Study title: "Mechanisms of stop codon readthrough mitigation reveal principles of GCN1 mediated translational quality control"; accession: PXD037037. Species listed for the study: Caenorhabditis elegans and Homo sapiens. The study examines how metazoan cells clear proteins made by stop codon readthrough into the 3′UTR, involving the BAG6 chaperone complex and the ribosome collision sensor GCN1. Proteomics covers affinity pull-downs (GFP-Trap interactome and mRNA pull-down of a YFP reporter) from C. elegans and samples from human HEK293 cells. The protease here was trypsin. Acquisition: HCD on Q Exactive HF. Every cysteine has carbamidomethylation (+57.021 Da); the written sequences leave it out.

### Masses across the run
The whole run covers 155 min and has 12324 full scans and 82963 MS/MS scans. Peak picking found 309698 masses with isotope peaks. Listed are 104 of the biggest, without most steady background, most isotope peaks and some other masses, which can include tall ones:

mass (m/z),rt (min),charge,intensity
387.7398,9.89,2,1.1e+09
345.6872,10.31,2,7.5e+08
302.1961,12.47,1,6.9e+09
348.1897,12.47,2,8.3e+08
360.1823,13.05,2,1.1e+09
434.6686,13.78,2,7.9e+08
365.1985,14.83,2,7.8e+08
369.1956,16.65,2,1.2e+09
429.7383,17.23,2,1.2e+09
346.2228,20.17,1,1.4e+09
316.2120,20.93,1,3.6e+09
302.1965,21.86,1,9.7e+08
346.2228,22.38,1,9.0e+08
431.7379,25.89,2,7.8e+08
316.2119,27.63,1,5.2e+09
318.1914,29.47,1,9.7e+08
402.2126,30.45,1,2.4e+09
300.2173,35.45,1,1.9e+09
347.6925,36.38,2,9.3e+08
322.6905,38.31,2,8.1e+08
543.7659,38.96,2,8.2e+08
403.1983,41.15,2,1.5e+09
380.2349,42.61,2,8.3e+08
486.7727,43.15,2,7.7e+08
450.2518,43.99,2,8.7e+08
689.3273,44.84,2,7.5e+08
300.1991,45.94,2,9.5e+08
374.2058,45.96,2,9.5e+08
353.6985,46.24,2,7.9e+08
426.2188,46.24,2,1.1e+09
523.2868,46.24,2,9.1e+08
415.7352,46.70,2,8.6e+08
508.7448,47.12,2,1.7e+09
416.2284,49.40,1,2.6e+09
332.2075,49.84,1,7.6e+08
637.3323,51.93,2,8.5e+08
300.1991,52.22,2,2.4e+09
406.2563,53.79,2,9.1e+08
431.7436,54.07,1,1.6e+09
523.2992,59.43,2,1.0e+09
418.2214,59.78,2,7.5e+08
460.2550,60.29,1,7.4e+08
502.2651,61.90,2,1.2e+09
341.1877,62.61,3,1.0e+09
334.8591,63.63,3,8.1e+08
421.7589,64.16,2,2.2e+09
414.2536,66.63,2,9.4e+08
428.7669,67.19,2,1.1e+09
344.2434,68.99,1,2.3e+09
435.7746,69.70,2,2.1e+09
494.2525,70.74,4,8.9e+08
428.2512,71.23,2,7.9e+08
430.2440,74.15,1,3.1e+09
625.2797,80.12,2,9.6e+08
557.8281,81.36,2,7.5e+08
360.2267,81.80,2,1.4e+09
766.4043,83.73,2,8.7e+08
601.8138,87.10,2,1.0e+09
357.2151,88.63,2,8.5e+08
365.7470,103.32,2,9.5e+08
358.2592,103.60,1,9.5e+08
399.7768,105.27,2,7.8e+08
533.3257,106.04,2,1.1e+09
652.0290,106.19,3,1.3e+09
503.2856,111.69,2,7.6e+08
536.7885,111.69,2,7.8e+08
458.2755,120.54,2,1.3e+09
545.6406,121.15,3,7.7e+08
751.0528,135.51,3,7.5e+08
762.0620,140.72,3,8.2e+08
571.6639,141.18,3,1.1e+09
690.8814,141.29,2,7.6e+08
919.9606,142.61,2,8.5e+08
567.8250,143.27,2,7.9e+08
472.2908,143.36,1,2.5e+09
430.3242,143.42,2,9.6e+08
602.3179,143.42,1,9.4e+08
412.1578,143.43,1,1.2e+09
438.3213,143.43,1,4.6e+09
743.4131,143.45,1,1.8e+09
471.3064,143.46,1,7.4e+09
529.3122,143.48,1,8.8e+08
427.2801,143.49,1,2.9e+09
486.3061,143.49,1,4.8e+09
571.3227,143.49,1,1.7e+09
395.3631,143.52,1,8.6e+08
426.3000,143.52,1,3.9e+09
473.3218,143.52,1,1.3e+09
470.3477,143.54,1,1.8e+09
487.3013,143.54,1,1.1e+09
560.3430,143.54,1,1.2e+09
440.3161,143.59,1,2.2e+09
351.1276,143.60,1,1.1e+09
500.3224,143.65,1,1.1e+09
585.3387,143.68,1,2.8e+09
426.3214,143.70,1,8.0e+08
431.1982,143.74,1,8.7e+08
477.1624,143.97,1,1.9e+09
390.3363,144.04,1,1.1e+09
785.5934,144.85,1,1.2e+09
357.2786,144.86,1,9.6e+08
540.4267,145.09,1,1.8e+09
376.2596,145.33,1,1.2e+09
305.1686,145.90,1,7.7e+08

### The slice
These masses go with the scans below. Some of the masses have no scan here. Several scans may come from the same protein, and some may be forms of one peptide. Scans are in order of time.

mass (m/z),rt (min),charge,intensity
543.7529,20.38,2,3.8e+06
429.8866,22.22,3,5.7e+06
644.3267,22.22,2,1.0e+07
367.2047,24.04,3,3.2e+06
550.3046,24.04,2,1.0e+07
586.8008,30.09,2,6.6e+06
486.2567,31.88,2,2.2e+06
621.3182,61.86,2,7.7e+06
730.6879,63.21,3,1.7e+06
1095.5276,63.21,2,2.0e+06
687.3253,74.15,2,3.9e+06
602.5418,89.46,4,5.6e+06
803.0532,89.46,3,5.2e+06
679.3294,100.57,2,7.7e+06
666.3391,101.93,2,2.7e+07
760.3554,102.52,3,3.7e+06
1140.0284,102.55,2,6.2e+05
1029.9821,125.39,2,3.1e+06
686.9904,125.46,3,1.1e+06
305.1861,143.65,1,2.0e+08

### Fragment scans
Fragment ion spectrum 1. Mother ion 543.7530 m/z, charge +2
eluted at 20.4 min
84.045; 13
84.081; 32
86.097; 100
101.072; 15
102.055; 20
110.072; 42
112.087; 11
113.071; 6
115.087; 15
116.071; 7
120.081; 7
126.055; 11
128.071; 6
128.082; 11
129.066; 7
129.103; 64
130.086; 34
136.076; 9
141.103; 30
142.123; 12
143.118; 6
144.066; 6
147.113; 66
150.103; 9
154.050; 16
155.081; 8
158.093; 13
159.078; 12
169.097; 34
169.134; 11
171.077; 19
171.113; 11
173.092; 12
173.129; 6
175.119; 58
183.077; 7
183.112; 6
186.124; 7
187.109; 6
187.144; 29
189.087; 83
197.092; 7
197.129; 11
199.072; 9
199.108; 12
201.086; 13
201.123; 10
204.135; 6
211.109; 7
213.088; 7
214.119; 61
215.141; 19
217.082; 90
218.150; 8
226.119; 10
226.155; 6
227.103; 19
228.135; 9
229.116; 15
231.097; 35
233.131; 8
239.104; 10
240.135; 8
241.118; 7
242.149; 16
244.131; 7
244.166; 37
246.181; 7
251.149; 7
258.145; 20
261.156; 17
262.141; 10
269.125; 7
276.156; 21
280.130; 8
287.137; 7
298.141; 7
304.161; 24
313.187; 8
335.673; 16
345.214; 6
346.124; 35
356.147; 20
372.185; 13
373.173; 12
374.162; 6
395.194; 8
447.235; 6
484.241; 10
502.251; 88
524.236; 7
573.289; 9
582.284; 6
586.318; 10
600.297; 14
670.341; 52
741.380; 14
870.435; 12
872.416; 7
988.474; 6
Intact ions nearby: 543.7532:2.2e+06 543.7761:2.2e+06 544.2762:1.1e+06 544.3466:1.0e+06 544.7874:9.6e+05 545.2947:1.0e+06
Marked peaks: immonium E-H2O at 84.045, immonium K-NH3 at 84.081, immonium E at 102.055, y1-H2O at 129.103, y1-NH3 at 130.086, y1 at 147.113, a2 at 189.087, b2-H2O at 199.072, b2 at 217.082, internal APA at 240.135, y2-H2O at 258.145, y2 at 276.156, internal EAP-H2O at 280.130, internal EAP at 298.141, y6²⁺ at 335.673, b3 at 346.124, internal PEE at 356.147, internal PAPE at 395.194, y4-H2O at 484.241, y4 at 502.251, internal PAPEE at 524.236, y5 at 573.289, y6 at 670.341, y7 at 741.380
Interpretation: SEEAPAPEEK (99%)

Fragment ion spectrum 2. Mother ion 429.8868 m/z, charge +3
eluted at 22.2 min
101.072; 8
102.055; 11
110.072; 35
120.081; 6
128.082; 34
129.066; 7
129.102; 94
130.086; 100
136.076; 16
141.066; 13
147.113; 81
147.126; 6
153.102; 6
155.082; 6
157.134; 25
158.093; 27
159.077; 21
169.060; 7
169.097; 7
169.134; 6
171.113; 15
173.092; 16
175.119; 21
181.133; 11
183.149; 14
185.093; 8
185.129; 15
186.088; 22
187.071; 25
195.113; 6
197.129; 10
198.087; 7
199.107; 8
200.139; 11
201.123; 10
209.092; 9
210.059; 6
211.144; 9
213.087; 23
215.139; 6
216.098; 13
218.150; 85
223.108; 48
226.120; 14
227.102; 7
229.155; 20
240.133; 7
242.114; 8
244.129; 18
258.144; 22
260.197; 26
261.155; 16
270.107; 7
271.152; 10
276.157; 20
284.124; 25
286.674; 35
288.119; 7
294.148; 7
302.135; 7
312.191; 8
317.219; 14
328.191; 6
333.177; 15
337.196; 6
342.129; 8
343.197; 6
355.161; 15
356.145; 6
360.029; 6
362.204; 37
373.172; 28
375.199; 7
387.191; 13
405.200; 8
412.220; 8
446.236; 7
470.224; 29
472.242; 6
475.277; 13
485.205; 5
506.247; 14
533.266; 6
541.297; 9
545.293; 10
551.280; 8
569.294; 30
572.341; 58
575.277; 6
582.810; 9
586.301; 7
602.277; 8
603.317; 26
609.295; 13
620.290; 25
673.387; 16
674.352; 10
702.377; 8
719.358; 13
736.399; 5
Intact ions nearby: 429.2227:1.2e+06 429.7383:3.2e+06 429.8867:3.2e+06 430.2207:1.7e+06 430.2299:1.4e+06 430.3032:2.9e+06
Marked peaks: immonium E at 102.055, y1-H2O at 129.102, y1-NH3 at 130.086, y1 at 147.113, b2-H2O at 226.120, b2-NH3 at 227.102, b2 at 244.129, y2-H2O at 258.144, y2 at 276.157, y5-NH3²⁺ at 302.135, internal DEP at 342.129, b3-H2O at 355.161, b3-NH3 at 356.145, b3 at 373.172, y3-H2O at 387.191, y3 at 405.200, b4 at 470.224, y4 at 506.247, a5 at 541.297, b5-H2O at 551.280, b5 at 569.294, y5-H2O at 602.277, y5 at 620.290, y6 at 719.358
Interpretation: KDEPVVNTEEK (99%)

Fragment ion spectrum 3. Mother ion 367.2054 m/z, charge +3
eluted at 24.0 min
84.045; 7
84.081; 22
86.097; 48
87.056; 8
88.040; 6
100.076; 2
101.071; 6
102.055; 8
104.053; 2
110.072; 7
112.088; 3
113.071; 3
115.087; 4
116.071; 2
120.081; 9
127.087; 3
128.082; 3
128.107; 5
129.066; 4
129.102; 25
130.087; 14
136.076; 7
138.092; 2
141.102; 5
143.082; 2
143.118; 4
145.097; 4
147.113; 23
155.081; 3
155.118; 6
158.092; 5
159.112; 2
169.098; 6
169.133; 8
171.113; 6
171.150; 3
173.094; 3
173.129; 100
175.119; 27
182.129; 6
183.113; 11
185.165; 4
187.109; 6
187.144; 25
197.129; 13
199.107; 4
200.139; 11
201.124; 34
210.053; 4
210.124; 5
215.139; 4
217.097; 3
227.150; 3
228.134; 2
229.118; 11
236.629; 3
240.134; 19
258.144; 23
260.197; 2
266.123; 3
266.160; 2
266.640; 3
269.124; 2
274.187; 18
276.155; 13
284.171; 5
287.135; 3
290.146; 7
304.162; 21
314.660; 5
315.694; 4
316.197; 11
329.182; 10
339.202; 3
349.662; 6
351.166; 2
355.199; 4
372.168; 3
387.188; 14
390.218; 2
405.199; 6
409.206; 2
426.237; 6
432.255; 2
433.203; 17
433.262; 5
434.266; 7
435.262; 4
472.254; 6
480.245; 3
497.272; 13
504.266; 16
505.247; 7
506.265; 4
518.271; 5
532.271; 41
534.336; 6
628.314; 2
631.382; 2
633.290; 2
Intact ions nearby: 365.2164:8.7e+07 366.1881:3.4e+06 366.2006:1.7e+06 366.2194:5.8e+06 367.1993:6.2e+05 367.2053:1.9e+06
Marked peaks: immonium E-H2O at 84.045, immonium K-NH3 at 84.081, immonium E at 102.055, y1-H2O at 129.102, y1-NH3 at 130.087, y1 at 147.113, b3-H2O²⁺ at 169.098, b2-H2O at 240.134, b2 at 258.144, y2 at 276.155, b7-H2O²⁺ at 339.202, b3 at 355.199, y3-H2O at 387.188, y3 at 405.199, b4-NH3 at 409.206, b4 at 426.237, b5-NH3 at 480.245, b5 at 497.272, y4 at 504.266
Interpretation: KEPAAVVEEK (99%)

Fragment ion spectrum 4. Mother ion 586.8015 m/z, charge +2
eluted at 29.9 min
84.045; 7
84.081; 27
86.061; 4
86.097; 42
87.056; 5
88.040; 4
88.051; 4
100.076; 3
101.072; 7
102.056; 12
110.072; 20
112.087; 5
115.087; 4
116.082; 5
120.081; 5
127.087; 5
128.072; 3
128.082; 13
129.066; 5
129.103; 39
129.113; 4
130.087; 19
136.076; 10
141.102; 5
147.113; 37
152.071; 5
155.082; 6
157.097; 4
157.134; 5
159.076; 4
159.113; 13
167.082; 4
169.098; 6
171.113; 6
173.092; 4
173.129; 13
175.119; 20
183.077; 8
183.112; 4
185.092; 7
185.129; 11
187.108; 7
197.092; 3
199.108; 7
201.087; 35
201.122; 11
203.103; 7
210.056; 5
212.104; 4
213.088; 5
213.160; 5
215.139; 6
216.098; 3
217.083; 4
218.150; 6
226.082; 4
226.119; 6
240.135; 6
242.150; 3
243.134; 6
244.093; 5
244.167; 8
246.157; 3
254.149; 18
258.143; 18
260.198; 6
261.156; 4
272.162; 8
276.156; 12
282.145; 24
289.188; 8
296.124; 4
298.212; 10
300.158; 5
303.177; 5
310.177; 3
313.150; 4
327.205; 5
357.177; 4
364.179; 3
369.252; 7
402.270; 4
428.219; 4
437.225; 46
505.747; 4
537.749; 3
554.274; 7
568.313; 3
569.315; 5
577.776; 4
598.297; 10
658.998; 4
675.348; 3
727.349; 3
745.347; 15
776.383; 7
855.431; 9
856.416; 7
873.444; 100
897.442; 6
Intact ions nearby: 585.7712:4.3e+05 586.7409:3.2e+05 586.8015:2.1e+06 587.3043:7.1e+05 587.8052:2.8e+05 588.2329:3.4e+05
Marked peaks: immonium E-H2O at 84.045, immonium K-NH3 at 84.081, a1 at 86.061, immonium D at 88.040, immonium Q at 101.072, immonium E at 102.056, immonium R-NH3 at 112.087, y1-H2O at 129.103, immonium R at 129.113, y1-NH3 at 130.087, y1 at 147.113, a2 at 173.092, b2-H2O at 183.077, b2 at 201.087, y2-H2O at 258.143, a3 at 272.162, y2 at 276.156, b3-H2O at 282.145, b3 at 300.158, y7-H2O²⁺ at 428.219, y7²⁺ at 437.225, internal PTQRD at 598.297, y5 at 675.348, y6 at 776.383, y7-H2O at 855.431, y7-NH3 at 856.416, y7 at 873.444, b8 at 897.442
Interpretation: [Acetyl]-ASVPTQRDEK (85%)

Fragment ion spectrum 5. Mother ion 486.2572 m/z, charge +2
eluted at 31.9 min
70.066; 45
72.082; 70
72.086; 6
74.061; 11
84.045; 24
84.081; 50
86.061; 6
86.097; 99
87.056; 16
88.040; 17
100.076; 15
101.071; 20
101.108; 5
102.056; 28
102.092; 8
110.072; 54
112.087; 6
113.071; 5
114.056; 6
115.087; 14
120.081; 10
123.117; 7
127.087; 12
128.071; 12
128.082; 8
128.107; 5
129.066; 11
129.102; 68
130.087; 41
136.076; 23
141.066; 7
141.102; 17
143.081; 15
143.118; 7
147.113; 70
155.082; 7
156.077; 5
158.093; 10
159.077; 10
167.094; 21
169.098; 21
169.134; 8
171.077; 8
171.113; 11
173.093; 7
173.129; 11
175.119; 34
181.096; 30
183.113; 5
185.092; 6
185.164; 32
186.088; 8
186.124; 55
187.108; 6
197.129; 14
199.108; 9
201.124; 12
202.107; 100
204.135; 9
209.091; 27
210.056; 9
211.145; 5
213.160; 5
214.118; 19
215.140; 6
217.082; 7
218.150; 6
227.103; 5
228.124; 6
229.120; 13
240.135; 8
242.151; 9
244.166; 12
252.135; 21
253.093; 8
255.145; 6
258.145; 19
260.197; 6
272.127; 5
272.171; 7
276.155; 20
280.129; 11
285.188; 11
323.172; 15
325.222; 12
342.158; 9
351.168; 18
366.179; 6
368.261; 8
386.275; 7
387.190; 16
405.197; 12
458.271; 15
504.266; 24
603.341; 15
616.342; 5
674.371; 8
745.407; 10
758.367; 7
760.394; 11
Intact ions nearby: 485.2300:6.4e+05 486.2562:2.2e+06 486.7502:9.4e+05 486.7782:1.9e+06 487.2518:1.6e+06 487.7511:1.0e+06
Relative to scan 3, the neutral mass is about 128.09 Da lighter. The peaks in common include scan 3's y1, y2, y3 and y4. Moved by the same mass: that scan's b3 to 227.103 (b2 here).
Marked peaks: immonium P at 70.066, immonium V at 72.082, immonium E-H2O at 84.045, immonium K-NH3 at 84.081, immonium K at 101.108, a1 at 102.056, y1-H2O at 129.102, y1-NH3 at 130.087, y1 at 147.113, a2 at 199.108, b2-H2O at 209.091, b2 at 227.103, internal PAA at 240.135, internal AAV at 242.151, y2-H2O at 258.145, y2 at 276.155, b3-H2O at 280.129, b4-H2O at 351.168, y3-H2O at 387.190, y3 at 405.197, y4 at 504.266, y5 at 603.341, y6 at 674.371, y7 at 745.407
Interpretation: EPAAVVEEK (99%)

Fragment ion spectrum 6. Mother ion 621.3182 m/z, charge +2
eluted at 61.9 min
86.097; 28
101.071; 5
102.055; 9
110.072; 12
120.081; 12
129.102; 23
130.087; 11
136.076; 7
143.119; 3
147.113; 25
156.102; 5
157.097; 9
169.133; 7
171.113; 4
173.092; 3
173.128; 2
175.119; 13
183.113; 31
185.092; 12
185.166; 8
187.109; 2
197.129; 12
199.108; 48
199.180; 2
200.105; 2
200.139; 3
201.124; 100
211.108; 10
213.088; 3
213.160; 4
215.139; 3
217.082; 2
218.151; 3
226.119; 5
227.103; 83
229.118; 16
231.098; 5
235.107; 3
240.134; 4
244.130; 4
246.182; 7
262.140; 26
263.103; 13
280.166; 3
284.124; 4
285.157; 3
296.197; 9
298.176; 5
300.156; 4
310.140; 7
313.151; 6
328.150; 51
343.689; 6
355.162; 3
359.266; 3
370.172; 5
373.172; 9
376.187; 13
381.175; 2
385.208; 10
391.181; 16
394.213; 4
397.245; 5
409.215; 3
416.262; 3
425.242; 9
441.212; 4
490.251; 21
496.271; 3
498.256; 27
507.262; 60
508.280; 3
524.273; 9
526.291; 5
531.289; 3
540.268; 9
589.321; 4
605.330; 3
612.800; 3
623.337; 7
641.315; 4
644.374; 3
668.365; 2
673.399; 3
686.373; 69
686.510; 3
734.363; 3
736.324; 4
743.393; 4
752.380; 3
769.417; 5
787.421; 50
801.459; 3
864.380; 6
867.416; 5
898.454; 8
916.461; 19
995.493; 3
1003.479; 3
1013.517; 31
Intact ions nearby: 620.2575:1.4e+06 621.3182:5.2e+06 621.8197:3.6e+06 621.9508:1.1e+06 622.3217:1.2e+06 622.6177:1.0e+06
Marked peaks: a1 at 102.055, y1-H2O at 129.102, y1-NH3 at 130.087, y1 at 147.113, internal VP-CO at 169.133, internal TP-CO at 171.113, internal VP at 197.129, internal TP at 199.108, a2 at 201.124, b2-H2O at 211.108, internal ET-H2O at 213.088, internal PE at 227.103, b2 at 229.118, internal ET at 231.098, y2-H2O at 244.130, y2 at 262.140, internal PVV at 296.197, a3 at 298.176, internal PET-H2O at 310.140, internal PET at 328.150, y6²⁺ at 343.689, y3-H2O at 373.172, y7-H2O²⁺ at 385.208, y3 at 391.181, y7²⁺ at 394.213, internal TPVV at 397.245, internal PVVE at 425.242, y4 at 490.251, y9-H2O²⁺ at 498.256, y9²⁺ at 507.262, internal PETPV at 524.273, internal PVVED at 540.268, y5 at 589.321, parent-NH3²⁺ at 612.800, internal PETPVV at 623.337, y6-H2O at 668.365, y6 at 686.373, b7 at 752.380, y7 at 787.421, y8-H2O at 898.454, y8 at 916.461, y9 at 1013.517
Interpretation: EVPETPVVEDK (99%)

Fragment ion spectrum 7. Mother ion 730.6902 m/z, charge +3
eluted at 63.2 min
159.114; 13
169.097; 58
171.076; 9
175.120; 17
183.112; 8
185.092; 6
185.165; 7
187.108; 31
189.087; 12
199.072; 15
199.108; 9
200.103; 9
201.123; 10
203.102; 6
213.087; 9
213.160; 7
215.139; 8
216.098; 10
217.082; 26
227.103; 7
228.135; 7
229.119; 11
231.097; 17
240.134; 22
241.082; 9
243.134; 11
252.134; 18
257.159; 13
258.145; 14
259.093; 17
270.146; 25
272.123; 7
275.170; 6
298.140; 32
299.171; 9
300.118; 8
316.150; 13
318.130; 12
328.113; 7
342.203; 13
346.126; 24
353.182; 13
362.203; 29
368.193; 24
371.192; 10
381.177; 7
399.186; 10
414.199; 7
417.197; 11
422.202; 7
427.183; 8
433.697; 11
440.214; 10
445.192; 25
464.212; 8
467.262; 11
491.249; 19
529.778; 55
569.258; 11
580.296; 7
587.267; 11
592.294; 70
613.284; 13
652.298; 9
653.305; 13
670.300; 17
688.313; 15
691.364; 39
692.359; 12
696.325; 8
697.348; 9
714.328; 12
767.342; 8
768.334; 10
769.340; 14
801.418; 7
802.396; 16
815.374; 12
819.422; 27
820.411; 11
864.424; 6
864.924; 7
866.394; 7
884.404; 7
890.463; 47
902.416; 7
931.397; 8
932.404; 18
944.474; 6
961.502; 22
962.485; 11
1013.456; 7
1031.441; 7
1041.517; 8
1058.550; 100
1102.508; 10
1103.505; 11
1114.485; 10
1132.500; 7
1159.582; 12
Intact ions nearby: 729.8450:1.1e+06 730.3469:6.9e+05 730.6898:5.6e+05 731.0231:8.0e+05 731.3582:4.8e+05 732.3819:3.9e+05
Marked peaks: a2 at 159.114, b2-H2O at 169.097, internal TS-H2O at 171.076, internal VT-H2O at 183.112, internal TT-H2O at 185.092, b2 at 187.108, internal TS at 189.087, internal SE-H2O at 199.072, internal TP at 199.108, internal AQ at 200.103, internal VT at 201.123, internal TT at 203.102, internal ET-H2O at 213.087, internal SQ at 216.098, internal SE at 217.082, internal EP at 227.103, internal QV at 228.135, internal ET at 231.097, internal PAA at 240.134, internal EE-H2O at 241.082, internal PAT-H2O at 252.134, y2-H2O at 257.159, y2-NH3 at 258.145, internal EE at 259.093, internal PAT at 270.146, y2 at 275.170, b3-H2O at 298.140, internal AQV at 299.171, internal TSE-H2O at 300.118, b3 at 316.150, internal TSE at 318.130, internal SEE-H2O at 328.113, internal SEE at 346.126, y3 at 362.203, internal PAAQ at 368.193, internal PATT at 371.192, internal EPAT at 399.186, a4 at 417.197, b4-H2O at 427.183, b4 at 445.192, internal PAAQV at 467.262, y4 at 491.249, y10²⁺ at 529.778, y11²⁺ at 580.296, internal PATTSE at 587.267, y5 at 592.294, b6 at 613.284, y6 at 691.364, b7-H2O at 696.325, b7 at 714.328, y7-H2O at 801.418, y7-NH3 at 802.396, b8 at 815.374, y7 at 819.422, y17-H2O²⁺ at 864.424, y17-NH3²⁺ at 864.924, b9-H2O at 884.404, y8 at 890.463, b9 at 902.416, y9-NH3 at 944.474, y9 at 961.502, b10-H2O at 1013.456, b10 at 1031.441, y10-NH3 at 1041.517, y10 at 1058.550, b11-H2O at 1114.485, b11 at 1132.500, y11 at 1159.582
Interpretation: VSEEPATTSETPAAQVTESQK (99%)

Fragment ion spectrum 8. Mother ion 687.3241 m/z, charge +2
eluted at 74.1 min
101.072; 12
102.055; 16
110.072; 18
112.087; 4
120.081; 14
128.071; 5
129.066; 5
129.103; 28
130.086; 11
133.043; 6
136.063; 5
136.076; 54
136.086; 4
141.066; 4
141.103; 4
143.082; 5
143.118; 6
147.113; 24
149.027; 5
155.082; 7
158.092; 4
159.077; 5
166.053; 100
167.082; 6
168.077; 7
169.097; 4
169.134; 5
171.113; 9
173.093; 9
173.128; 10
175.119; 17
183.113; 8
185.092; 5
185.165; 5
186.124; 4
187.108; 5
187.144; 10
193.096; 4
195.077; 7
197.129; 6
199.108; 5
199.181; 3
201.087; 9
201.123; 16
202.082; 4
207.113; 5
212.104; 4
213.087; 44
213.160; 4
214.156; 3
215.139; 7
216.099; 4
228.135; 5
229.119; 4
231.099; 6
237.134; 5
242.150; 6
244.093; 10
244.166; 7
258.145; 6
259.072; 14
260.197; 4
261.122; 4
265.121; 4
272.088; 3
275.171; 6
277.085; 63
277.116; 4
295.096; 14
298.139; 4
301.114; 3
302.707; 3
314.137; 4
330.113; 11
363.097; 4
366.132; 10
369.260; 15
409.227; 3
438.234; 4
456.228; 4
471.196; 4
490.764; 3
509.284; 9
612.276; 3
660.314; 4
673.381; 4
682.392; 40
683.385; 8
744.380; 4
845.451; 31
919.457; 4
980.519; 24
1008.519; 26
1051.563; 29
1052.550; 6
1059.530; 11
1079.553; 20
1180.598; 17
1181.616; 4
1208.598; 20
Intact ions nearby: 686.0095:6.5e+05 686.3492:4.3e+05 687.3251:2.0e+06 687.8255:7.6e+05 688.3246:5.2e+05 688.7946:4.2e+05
Marked peaks: immonium E at 102.055, immonium R-NH3 at 112.087, immonium Y at 136.076, y1 at 166.053, a2 at 185.165, b2 at 213.160, y2-CH4SO at 231.099, y2-H2O at 277.085, y2 at 295.096, internal PTD at 314.137, y3 at 366.132, b3 at 369.260, b6 at 682.392, b7 at 845.451, a8 at 980.519, b8 at 1008.519, a9 at 1051.563, b9 at 1079.553, a10 at 1180.598, b10 at 1208.598
Interpretation: VLRPTDYYAEM[Oxidation] (99%)

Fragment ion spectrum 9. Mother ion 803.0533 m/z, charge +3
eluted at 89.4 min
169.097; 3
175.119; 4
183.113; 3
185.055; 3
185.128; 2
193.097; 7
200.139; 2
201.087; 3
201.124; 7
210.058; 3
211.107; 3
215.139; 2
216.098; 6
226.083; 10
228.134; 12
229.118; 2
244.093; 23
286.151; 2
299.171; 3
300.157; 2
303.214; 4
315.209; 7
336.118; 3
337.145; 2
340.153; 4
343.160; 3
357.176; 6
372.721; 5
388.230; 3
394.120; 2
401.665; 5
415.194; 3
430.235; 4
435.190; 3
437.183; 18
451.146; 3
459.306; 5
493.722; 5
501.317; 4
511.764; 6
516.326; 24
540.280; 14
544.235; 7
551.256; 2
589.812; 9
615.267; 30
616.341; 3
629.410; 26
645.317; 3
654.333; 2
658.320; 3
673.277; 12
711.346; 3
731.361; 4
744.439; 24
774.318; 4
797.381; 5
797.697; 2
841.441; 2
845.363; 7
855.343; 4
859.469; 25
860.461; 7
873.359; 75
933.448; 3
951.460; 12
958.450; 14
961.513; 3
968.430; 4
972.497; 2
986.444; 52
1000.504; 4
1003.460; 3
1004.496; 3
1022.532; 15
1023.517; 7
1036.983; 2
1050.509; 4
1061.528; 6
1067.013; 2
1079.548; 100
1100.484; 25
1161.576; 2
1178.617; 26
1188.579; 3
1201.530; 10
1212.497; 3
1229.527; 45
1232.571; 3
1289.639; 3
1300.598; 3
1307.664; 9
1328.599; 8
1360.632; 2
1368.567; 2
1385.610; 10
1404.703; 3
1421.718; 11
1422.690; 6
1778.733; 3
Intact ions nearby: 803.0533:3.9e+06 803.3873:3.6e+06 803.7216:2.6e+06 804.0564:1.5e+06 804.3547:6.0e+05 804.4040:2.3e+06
Marked peaks: internal AL at 185.128, internal LN-CO at 200.139, internal EA at 201.087, internal EV-CO at 201.124, internal EV-H2O at 211.107, internal NE-CO at 216.098, internal NE-H2O at 226.083, internal LN at 228.134, internal EV at 229.118, internal NE at 244.093, b2 at 286.151, internal ALN at 299.171, y2 at 303.214, y6²⁺ at 315.209, internal GYD at 336.118, b5²⁺ at 337.145, internal NEV at 343.160, internal LNE at 357.176, y7²⁺ at 372.721, b6²⁺ at 401.665, b3 at 415.194, y8²⁺ at 430.235, internal VGYD at 435.190, b7²⁺ at 437.183, internal GYDD at 451.146, y4 at 459.306, b8²⁺ at 493.722, y9²⁺ at 511.764, y5 at 516.326, y10²⁺ at 540.280, b4 at 544.235, y11²⁺ at 589.812, b10²⁺ at 615.267, y6 at 629.410, y12²⁺ at 654.333, b5 at 673.277, y13²⁺ at 711.346, y7 at 744.439, parent-NH3³⁺ at 797.381, a7 at 845.363, b7-H2O at 855.343, y8 at 859.469, b7 at 873.359, a8 at 958.450, b8-H2O at 968.430, b8 at 986.444, y9 at 1022.532, y10-H2O at 1061.528, y10 at 1079.548, b9 at 1100.484, y11 at 1178.617, a10 at 1201.530, b10-NH3 at 1212.497, b10 at 1229.527, y12-H2O at 1289.639, a11 at 1300.598, y12 at 1307.664, b11 at 1328.599, b12 at 1385.610, y13 at 1421.718, b15 at 1778.733
Interpretation: REEEEEALNEVGYDDLGGVRK (99%)

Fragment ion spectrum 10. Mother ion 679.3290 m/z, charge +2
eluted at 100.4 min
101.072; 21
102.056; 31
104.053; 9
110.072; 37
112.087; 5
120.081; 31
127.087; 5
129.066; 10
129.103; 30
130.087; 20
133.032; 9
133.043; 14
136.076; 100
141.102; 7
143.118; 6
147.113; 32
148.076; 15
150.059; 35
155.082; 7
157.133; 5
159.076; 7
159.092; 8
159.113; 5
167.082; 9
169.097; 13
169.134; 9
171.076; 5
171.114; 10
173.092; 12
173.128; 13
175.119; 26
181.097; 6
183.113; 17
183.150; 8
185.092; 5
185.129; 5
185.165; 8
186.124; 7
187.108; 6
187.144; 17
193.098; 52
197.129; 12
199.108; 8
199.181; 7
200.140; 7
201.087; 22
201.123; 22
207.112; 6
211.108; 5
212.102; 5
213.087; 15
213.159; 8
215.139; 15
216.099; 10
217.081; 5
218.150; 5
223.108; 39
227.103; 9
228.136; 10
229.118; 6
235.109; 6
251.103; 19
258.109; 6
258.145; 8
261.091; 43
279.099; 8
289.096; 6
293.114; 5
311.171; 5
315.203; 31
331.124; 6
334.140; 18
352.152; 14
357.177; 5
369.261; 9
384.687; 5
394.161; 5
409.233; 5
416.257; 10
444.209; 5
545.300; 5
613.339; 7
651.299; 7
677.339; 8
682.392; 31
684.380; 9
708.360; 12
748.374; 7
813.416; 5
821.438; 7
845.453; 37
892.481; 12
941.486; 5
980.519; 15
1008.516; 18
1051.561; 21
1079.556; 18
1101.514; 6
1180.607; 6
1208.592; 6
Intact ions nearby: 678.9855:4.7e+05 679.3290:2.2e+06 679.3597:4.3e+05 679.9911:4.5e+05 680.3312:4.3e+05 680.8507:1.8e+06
Relative to scan 8, this peptide measures about 15.99 Da lighter. The peaks in common include scan 8's b2, b3, b6, b7, b8, b9 and b10. Moved by the same mass: scan 8's y1 to 150.059, y2 to 279.099.
Marked peaks: immonium E at 102.056, immonium M at 104.053, immonium R-NH3 at 112.087, immonium Y at 136.076, y1 at 150.059, a2 at 185.165, b2 at 213.159, y2-H2O at 261.091, y2 at 279.099, b3 at 369.261, b6 at 682.392, b7 at 845.453, a8 at 980.519, b8 at 1008.516, a9 at 1051.561, b9 at 1079.556, a10 at 1180.607, b10 at 1208.592
Interpretation: VLRPTDYYAEM (99%)

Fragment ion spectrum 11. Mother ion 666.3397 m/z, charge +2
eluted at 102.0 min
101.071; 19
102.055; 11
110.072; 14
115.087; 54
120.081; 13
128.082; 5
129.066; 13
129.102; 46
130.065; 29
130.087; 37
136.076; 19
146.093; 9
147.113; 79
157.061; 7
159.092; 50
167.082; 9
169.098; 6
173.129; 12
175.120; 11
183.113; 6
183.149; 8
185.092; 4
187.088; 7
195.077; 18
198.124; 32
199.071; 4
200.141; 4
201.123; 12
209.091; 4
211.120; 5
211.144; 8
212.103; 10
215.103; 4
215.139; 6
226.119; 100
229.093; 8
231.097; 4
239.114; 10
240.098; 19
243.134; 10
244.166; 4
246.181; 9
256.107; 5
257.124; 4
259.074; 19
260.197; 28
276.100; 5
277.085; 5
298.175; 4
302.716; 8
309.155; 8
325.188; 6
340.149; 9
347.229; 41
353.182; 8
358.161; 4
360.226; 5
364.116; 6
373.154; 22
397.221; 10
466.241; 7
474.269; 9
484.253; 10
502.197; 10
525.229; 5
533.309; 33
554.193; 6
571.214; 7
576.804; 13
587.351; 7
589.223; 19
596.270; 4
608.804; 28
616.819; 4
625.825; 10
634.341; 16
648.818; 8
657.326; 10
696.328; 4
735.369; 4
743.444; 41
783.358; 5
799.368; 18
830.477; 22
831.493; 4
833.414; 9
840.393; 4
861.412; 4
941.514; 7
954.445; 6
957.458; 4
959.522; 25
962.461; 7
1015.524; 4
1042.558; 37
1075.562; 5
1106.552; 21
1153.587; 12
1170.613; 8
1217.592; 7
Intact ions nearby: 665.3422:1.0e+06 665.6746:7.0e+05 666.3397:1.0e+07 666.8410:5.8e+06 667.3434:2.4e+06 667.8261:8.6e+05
Marked peaks: a1 at 101.071, immonium E at 102.055, y1-H2O at 129.102, y1-NH3 at 130.087, y1 at 147.113, b2-H2O at 239.114, b2-NH3 at 240.098, y2 at 246.181, b2 at 257.124, b3-NH3 at 353.182, y3 at 360.226, y4 at 474.269, y5 at 587.351, b5-H2O at 596.270, parent-H2O²⁺ at 657.326, y7 at 833.414, b7-H2O at 840.393, b8-H2O at 954.445, y8 at 962.461, y9 at 1075.562
Interpretation: QQLEDMLNNVK (98%)
Likely interfering peptide: PQM[Oxidation]ESPLWSIK [z=2] - b2 at 226.119, y2 at 260.197, y3 at 347.229, b3 at 373.154, b4 at 502.197, y4 at 533.309, y6 at 743.444, b7 at 799.368, y7 at 830.477, y8 at 959.522, y9 at 1106.552

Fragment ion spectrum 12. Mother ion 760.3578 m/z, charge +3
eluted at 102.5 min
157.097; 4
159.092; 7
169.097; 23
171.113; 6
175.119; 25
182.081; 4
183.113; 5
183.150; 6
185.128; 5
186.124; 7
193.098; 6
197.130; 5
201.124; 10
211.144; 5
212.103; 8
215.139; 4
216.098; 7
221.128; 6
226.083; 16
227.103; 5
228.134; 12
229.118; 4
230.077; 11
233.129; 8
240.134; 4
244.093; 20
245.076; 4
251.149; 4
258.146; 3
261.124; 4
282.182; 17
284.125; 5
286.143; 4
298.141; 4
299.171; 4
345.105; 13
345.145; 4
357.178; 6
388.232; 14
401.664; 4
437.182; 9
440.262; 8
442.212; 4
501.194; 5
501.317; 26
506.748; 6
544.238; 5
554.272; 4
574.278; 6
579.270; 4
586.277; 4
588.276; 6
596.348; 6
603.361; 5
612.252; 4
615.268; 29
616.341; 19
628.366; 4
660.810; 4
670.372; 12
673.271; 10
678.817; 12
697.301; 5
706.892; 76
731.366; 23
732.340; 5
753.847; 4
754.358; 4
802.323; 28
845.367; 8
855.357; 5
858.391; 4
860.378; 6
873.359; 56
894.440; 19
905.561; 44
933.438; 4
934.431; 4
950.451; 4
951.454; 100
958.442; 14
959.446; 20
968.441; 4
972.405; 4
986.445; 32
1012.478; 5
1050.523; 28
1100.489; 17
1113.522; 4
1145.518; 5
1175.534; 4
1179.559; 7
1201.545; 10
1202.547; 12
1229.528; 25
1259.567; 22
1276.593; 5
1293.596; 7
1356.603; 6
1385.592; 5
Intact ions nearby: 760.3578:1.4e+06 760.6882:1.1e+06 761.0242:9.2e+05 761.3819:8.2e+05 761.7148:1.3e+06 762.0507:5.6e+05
Relative to scan 9, this peptide measures about 128.09 Da lighter. The peaks in common include scan 9's b5, b6²⁺, b7, b7²⁺, b8, b9, b10 and b10²⁺. Shifted by that mass: scan 9's y5 to 388.232 (y4 here), y6 to 501.317 (y5 here), y7 to 616.341 (y6 here), y8 to 731.366 (y7 here), y9 to 894.440 (y8 here).
Marked peaks: internal VG at 157.097, internal LG at 171.113, y1 at 175.119, internal AL at 185.128, internal EV-CO at 201.124, internal NE-CO at 216.098, internal NE-H2O at 226.083, internal LN at 228.134, internal EV at 229.118, internal NE at 244.093, internal ALN at 299.171, y7-H2O²⁺ at 357.178, y4 at 388.232, b6²⁺ at 401.664, b7²⁺ at 437.182, y5 at 501.317, b4 at 544.238, b10²⁺ at 615.268, y6 at 616.341, b5 at 673.271, y7 at 731.366, parent-H2O³⁺ at 754.358, b6 at 802.323, a7 at 845.367, b7-H2O at 855.357, b7 at 873.359, y8 at 894.440, y9-H2O at 933.438, y9-NH3 at 934.431, y9 at 951.454, a8 at 958.442, b8-H2O at 968.441, b8 at 986.445, y10 at 1050.523, b9 at 1100.489, y11 at 1179.559, b10 at 1229.528, y12-NH3 at 1276.593, y12 at 1293.596
Interpretation: REEEEEALNEVGYDDLGGVR (99%)

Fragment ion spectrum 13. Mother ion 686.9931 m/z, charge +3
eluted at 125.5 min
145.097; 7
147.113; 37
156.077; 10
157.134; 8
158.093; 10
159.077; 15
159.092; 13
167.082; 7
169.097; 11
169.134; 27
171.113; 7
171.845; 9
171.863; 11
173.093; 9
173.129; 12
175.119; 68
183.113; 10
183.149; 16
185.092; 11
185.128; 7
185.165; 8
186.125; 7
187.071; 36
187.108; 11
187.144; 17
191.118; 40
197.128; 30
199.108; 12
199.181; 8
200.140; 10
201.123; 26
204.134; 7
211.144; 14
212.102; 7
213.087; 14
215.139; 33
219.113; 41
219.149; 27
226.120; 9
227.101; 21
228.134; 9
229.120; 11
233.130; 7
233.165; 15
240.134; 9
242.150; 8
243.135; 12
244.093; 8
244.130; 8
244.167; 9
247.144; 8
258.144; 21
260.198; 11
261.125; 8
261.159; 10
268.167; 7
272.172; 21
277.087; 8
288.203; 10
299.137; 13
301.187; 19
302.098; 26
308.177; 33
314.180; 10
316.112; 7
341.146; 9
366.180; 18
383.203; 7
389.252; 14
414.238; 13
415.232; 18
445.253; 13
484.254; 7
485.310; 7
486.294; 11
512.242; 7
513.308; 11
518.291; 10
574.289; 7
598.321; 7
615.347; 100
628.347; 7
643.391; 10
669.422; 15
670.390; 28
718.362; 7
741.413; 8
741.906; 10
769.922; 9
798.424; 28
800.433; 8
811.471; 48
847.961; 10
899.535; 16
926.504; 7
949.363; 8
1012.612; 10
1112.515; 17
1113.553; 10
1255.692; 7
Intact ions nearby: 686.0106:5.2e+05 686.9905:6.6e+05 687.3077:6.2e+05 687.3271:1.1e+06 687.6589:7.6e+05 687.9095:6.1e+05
Marked peaks: y1-NH3 at 158.093, a2 at 159.077, y1 at 175.119, y3-H2O²⁺ at 186.125, b2 at 187.071, y5²⁺ at 308.177, b3 at 316.112, y3 at 389.252, y4 at 518.291, y5-NH3 at 598.321, y5 at 615.347, y7 at 811.471, y8 at 926.504
Interpretation: GEELM[Oxidation]EDELADPVPEITR (99%)

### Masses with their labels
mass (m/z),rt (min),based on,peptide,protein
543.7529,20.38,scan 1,SEEAPAPEEK,attf-2
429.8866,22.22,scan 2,KDEPVVNTEEK,attf-2
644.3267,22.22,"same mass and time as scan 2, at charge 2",KDEPVVNTEEK,attf-2
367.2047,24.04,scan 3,KEPAAVVEEK,attf-2
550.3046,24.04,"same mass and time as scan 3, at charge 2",KEPAAVVEEK,attf-2
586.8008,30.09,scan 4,[Acetyl]-ASVPTQRDEK,cdc-48.2
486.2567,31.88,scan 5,EPAAVVEEK,attf-2
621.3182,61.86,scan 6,EVPETPVVEDK,attf-2
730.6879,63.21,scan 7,VSEEPATTSETPAAQVTESQK,attf-2
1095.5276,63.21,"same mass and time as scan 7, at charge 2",VSEEPATTSETPAAQVTESQK,attf-2
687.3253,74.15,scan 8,VLRPTDYYAEM[Oxidation],C18A3.3
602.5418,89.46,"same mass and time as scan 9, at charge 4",REEEEEALNEVGYDDLGGVRK,cdc-48.2
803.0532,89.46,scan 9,REEEEEALNEVGYDDLGGVRK,cdc-48.2
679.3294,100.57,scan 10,VLRPTDYYAEM,C18A3.3
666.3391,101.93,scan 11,QQLEDMLNNVK,C18A3.3
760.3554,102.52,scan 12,REEEEEALNEVGYDDLGGVR,cdc-48.2
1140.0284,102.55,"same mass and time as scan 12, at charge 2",REEEEEALNEVGYDDLGGVR,cdc-48.2
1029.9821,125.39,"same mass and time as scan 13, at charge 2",GEELM[Oxidation]EDELADPVPEITR,cdc-48.2
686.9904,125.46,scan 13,GEELM[Oxidation]EDELADPVPEITR,cdc-48.2
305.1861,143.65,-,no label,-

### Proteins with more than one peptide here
- Scans 1, 2, 3, 5, 6 and 7: 6 peptides of AT hook Transcription Factor family (attf-2, O17406). These scans cover residues 64-84, 127-136, 148-157, 159-169 and 181-191 of its 415 residues.
- Scans 4, 9, 12 and 13: 4 peptides of Transitional endoplasmic reticulum ATPase homolog 2 (cdc-48.2, P54812). These scans cover residues 2-11, 196-216 and 725-742 of its 810 residues.
- Scans 8, 10 and 11: 2 peptides of Probable rRNA-processing protein EBP2 homolog (C18A3.3, Q09958). These scans cover residues 155-165 and 233-243 of its 340 residues.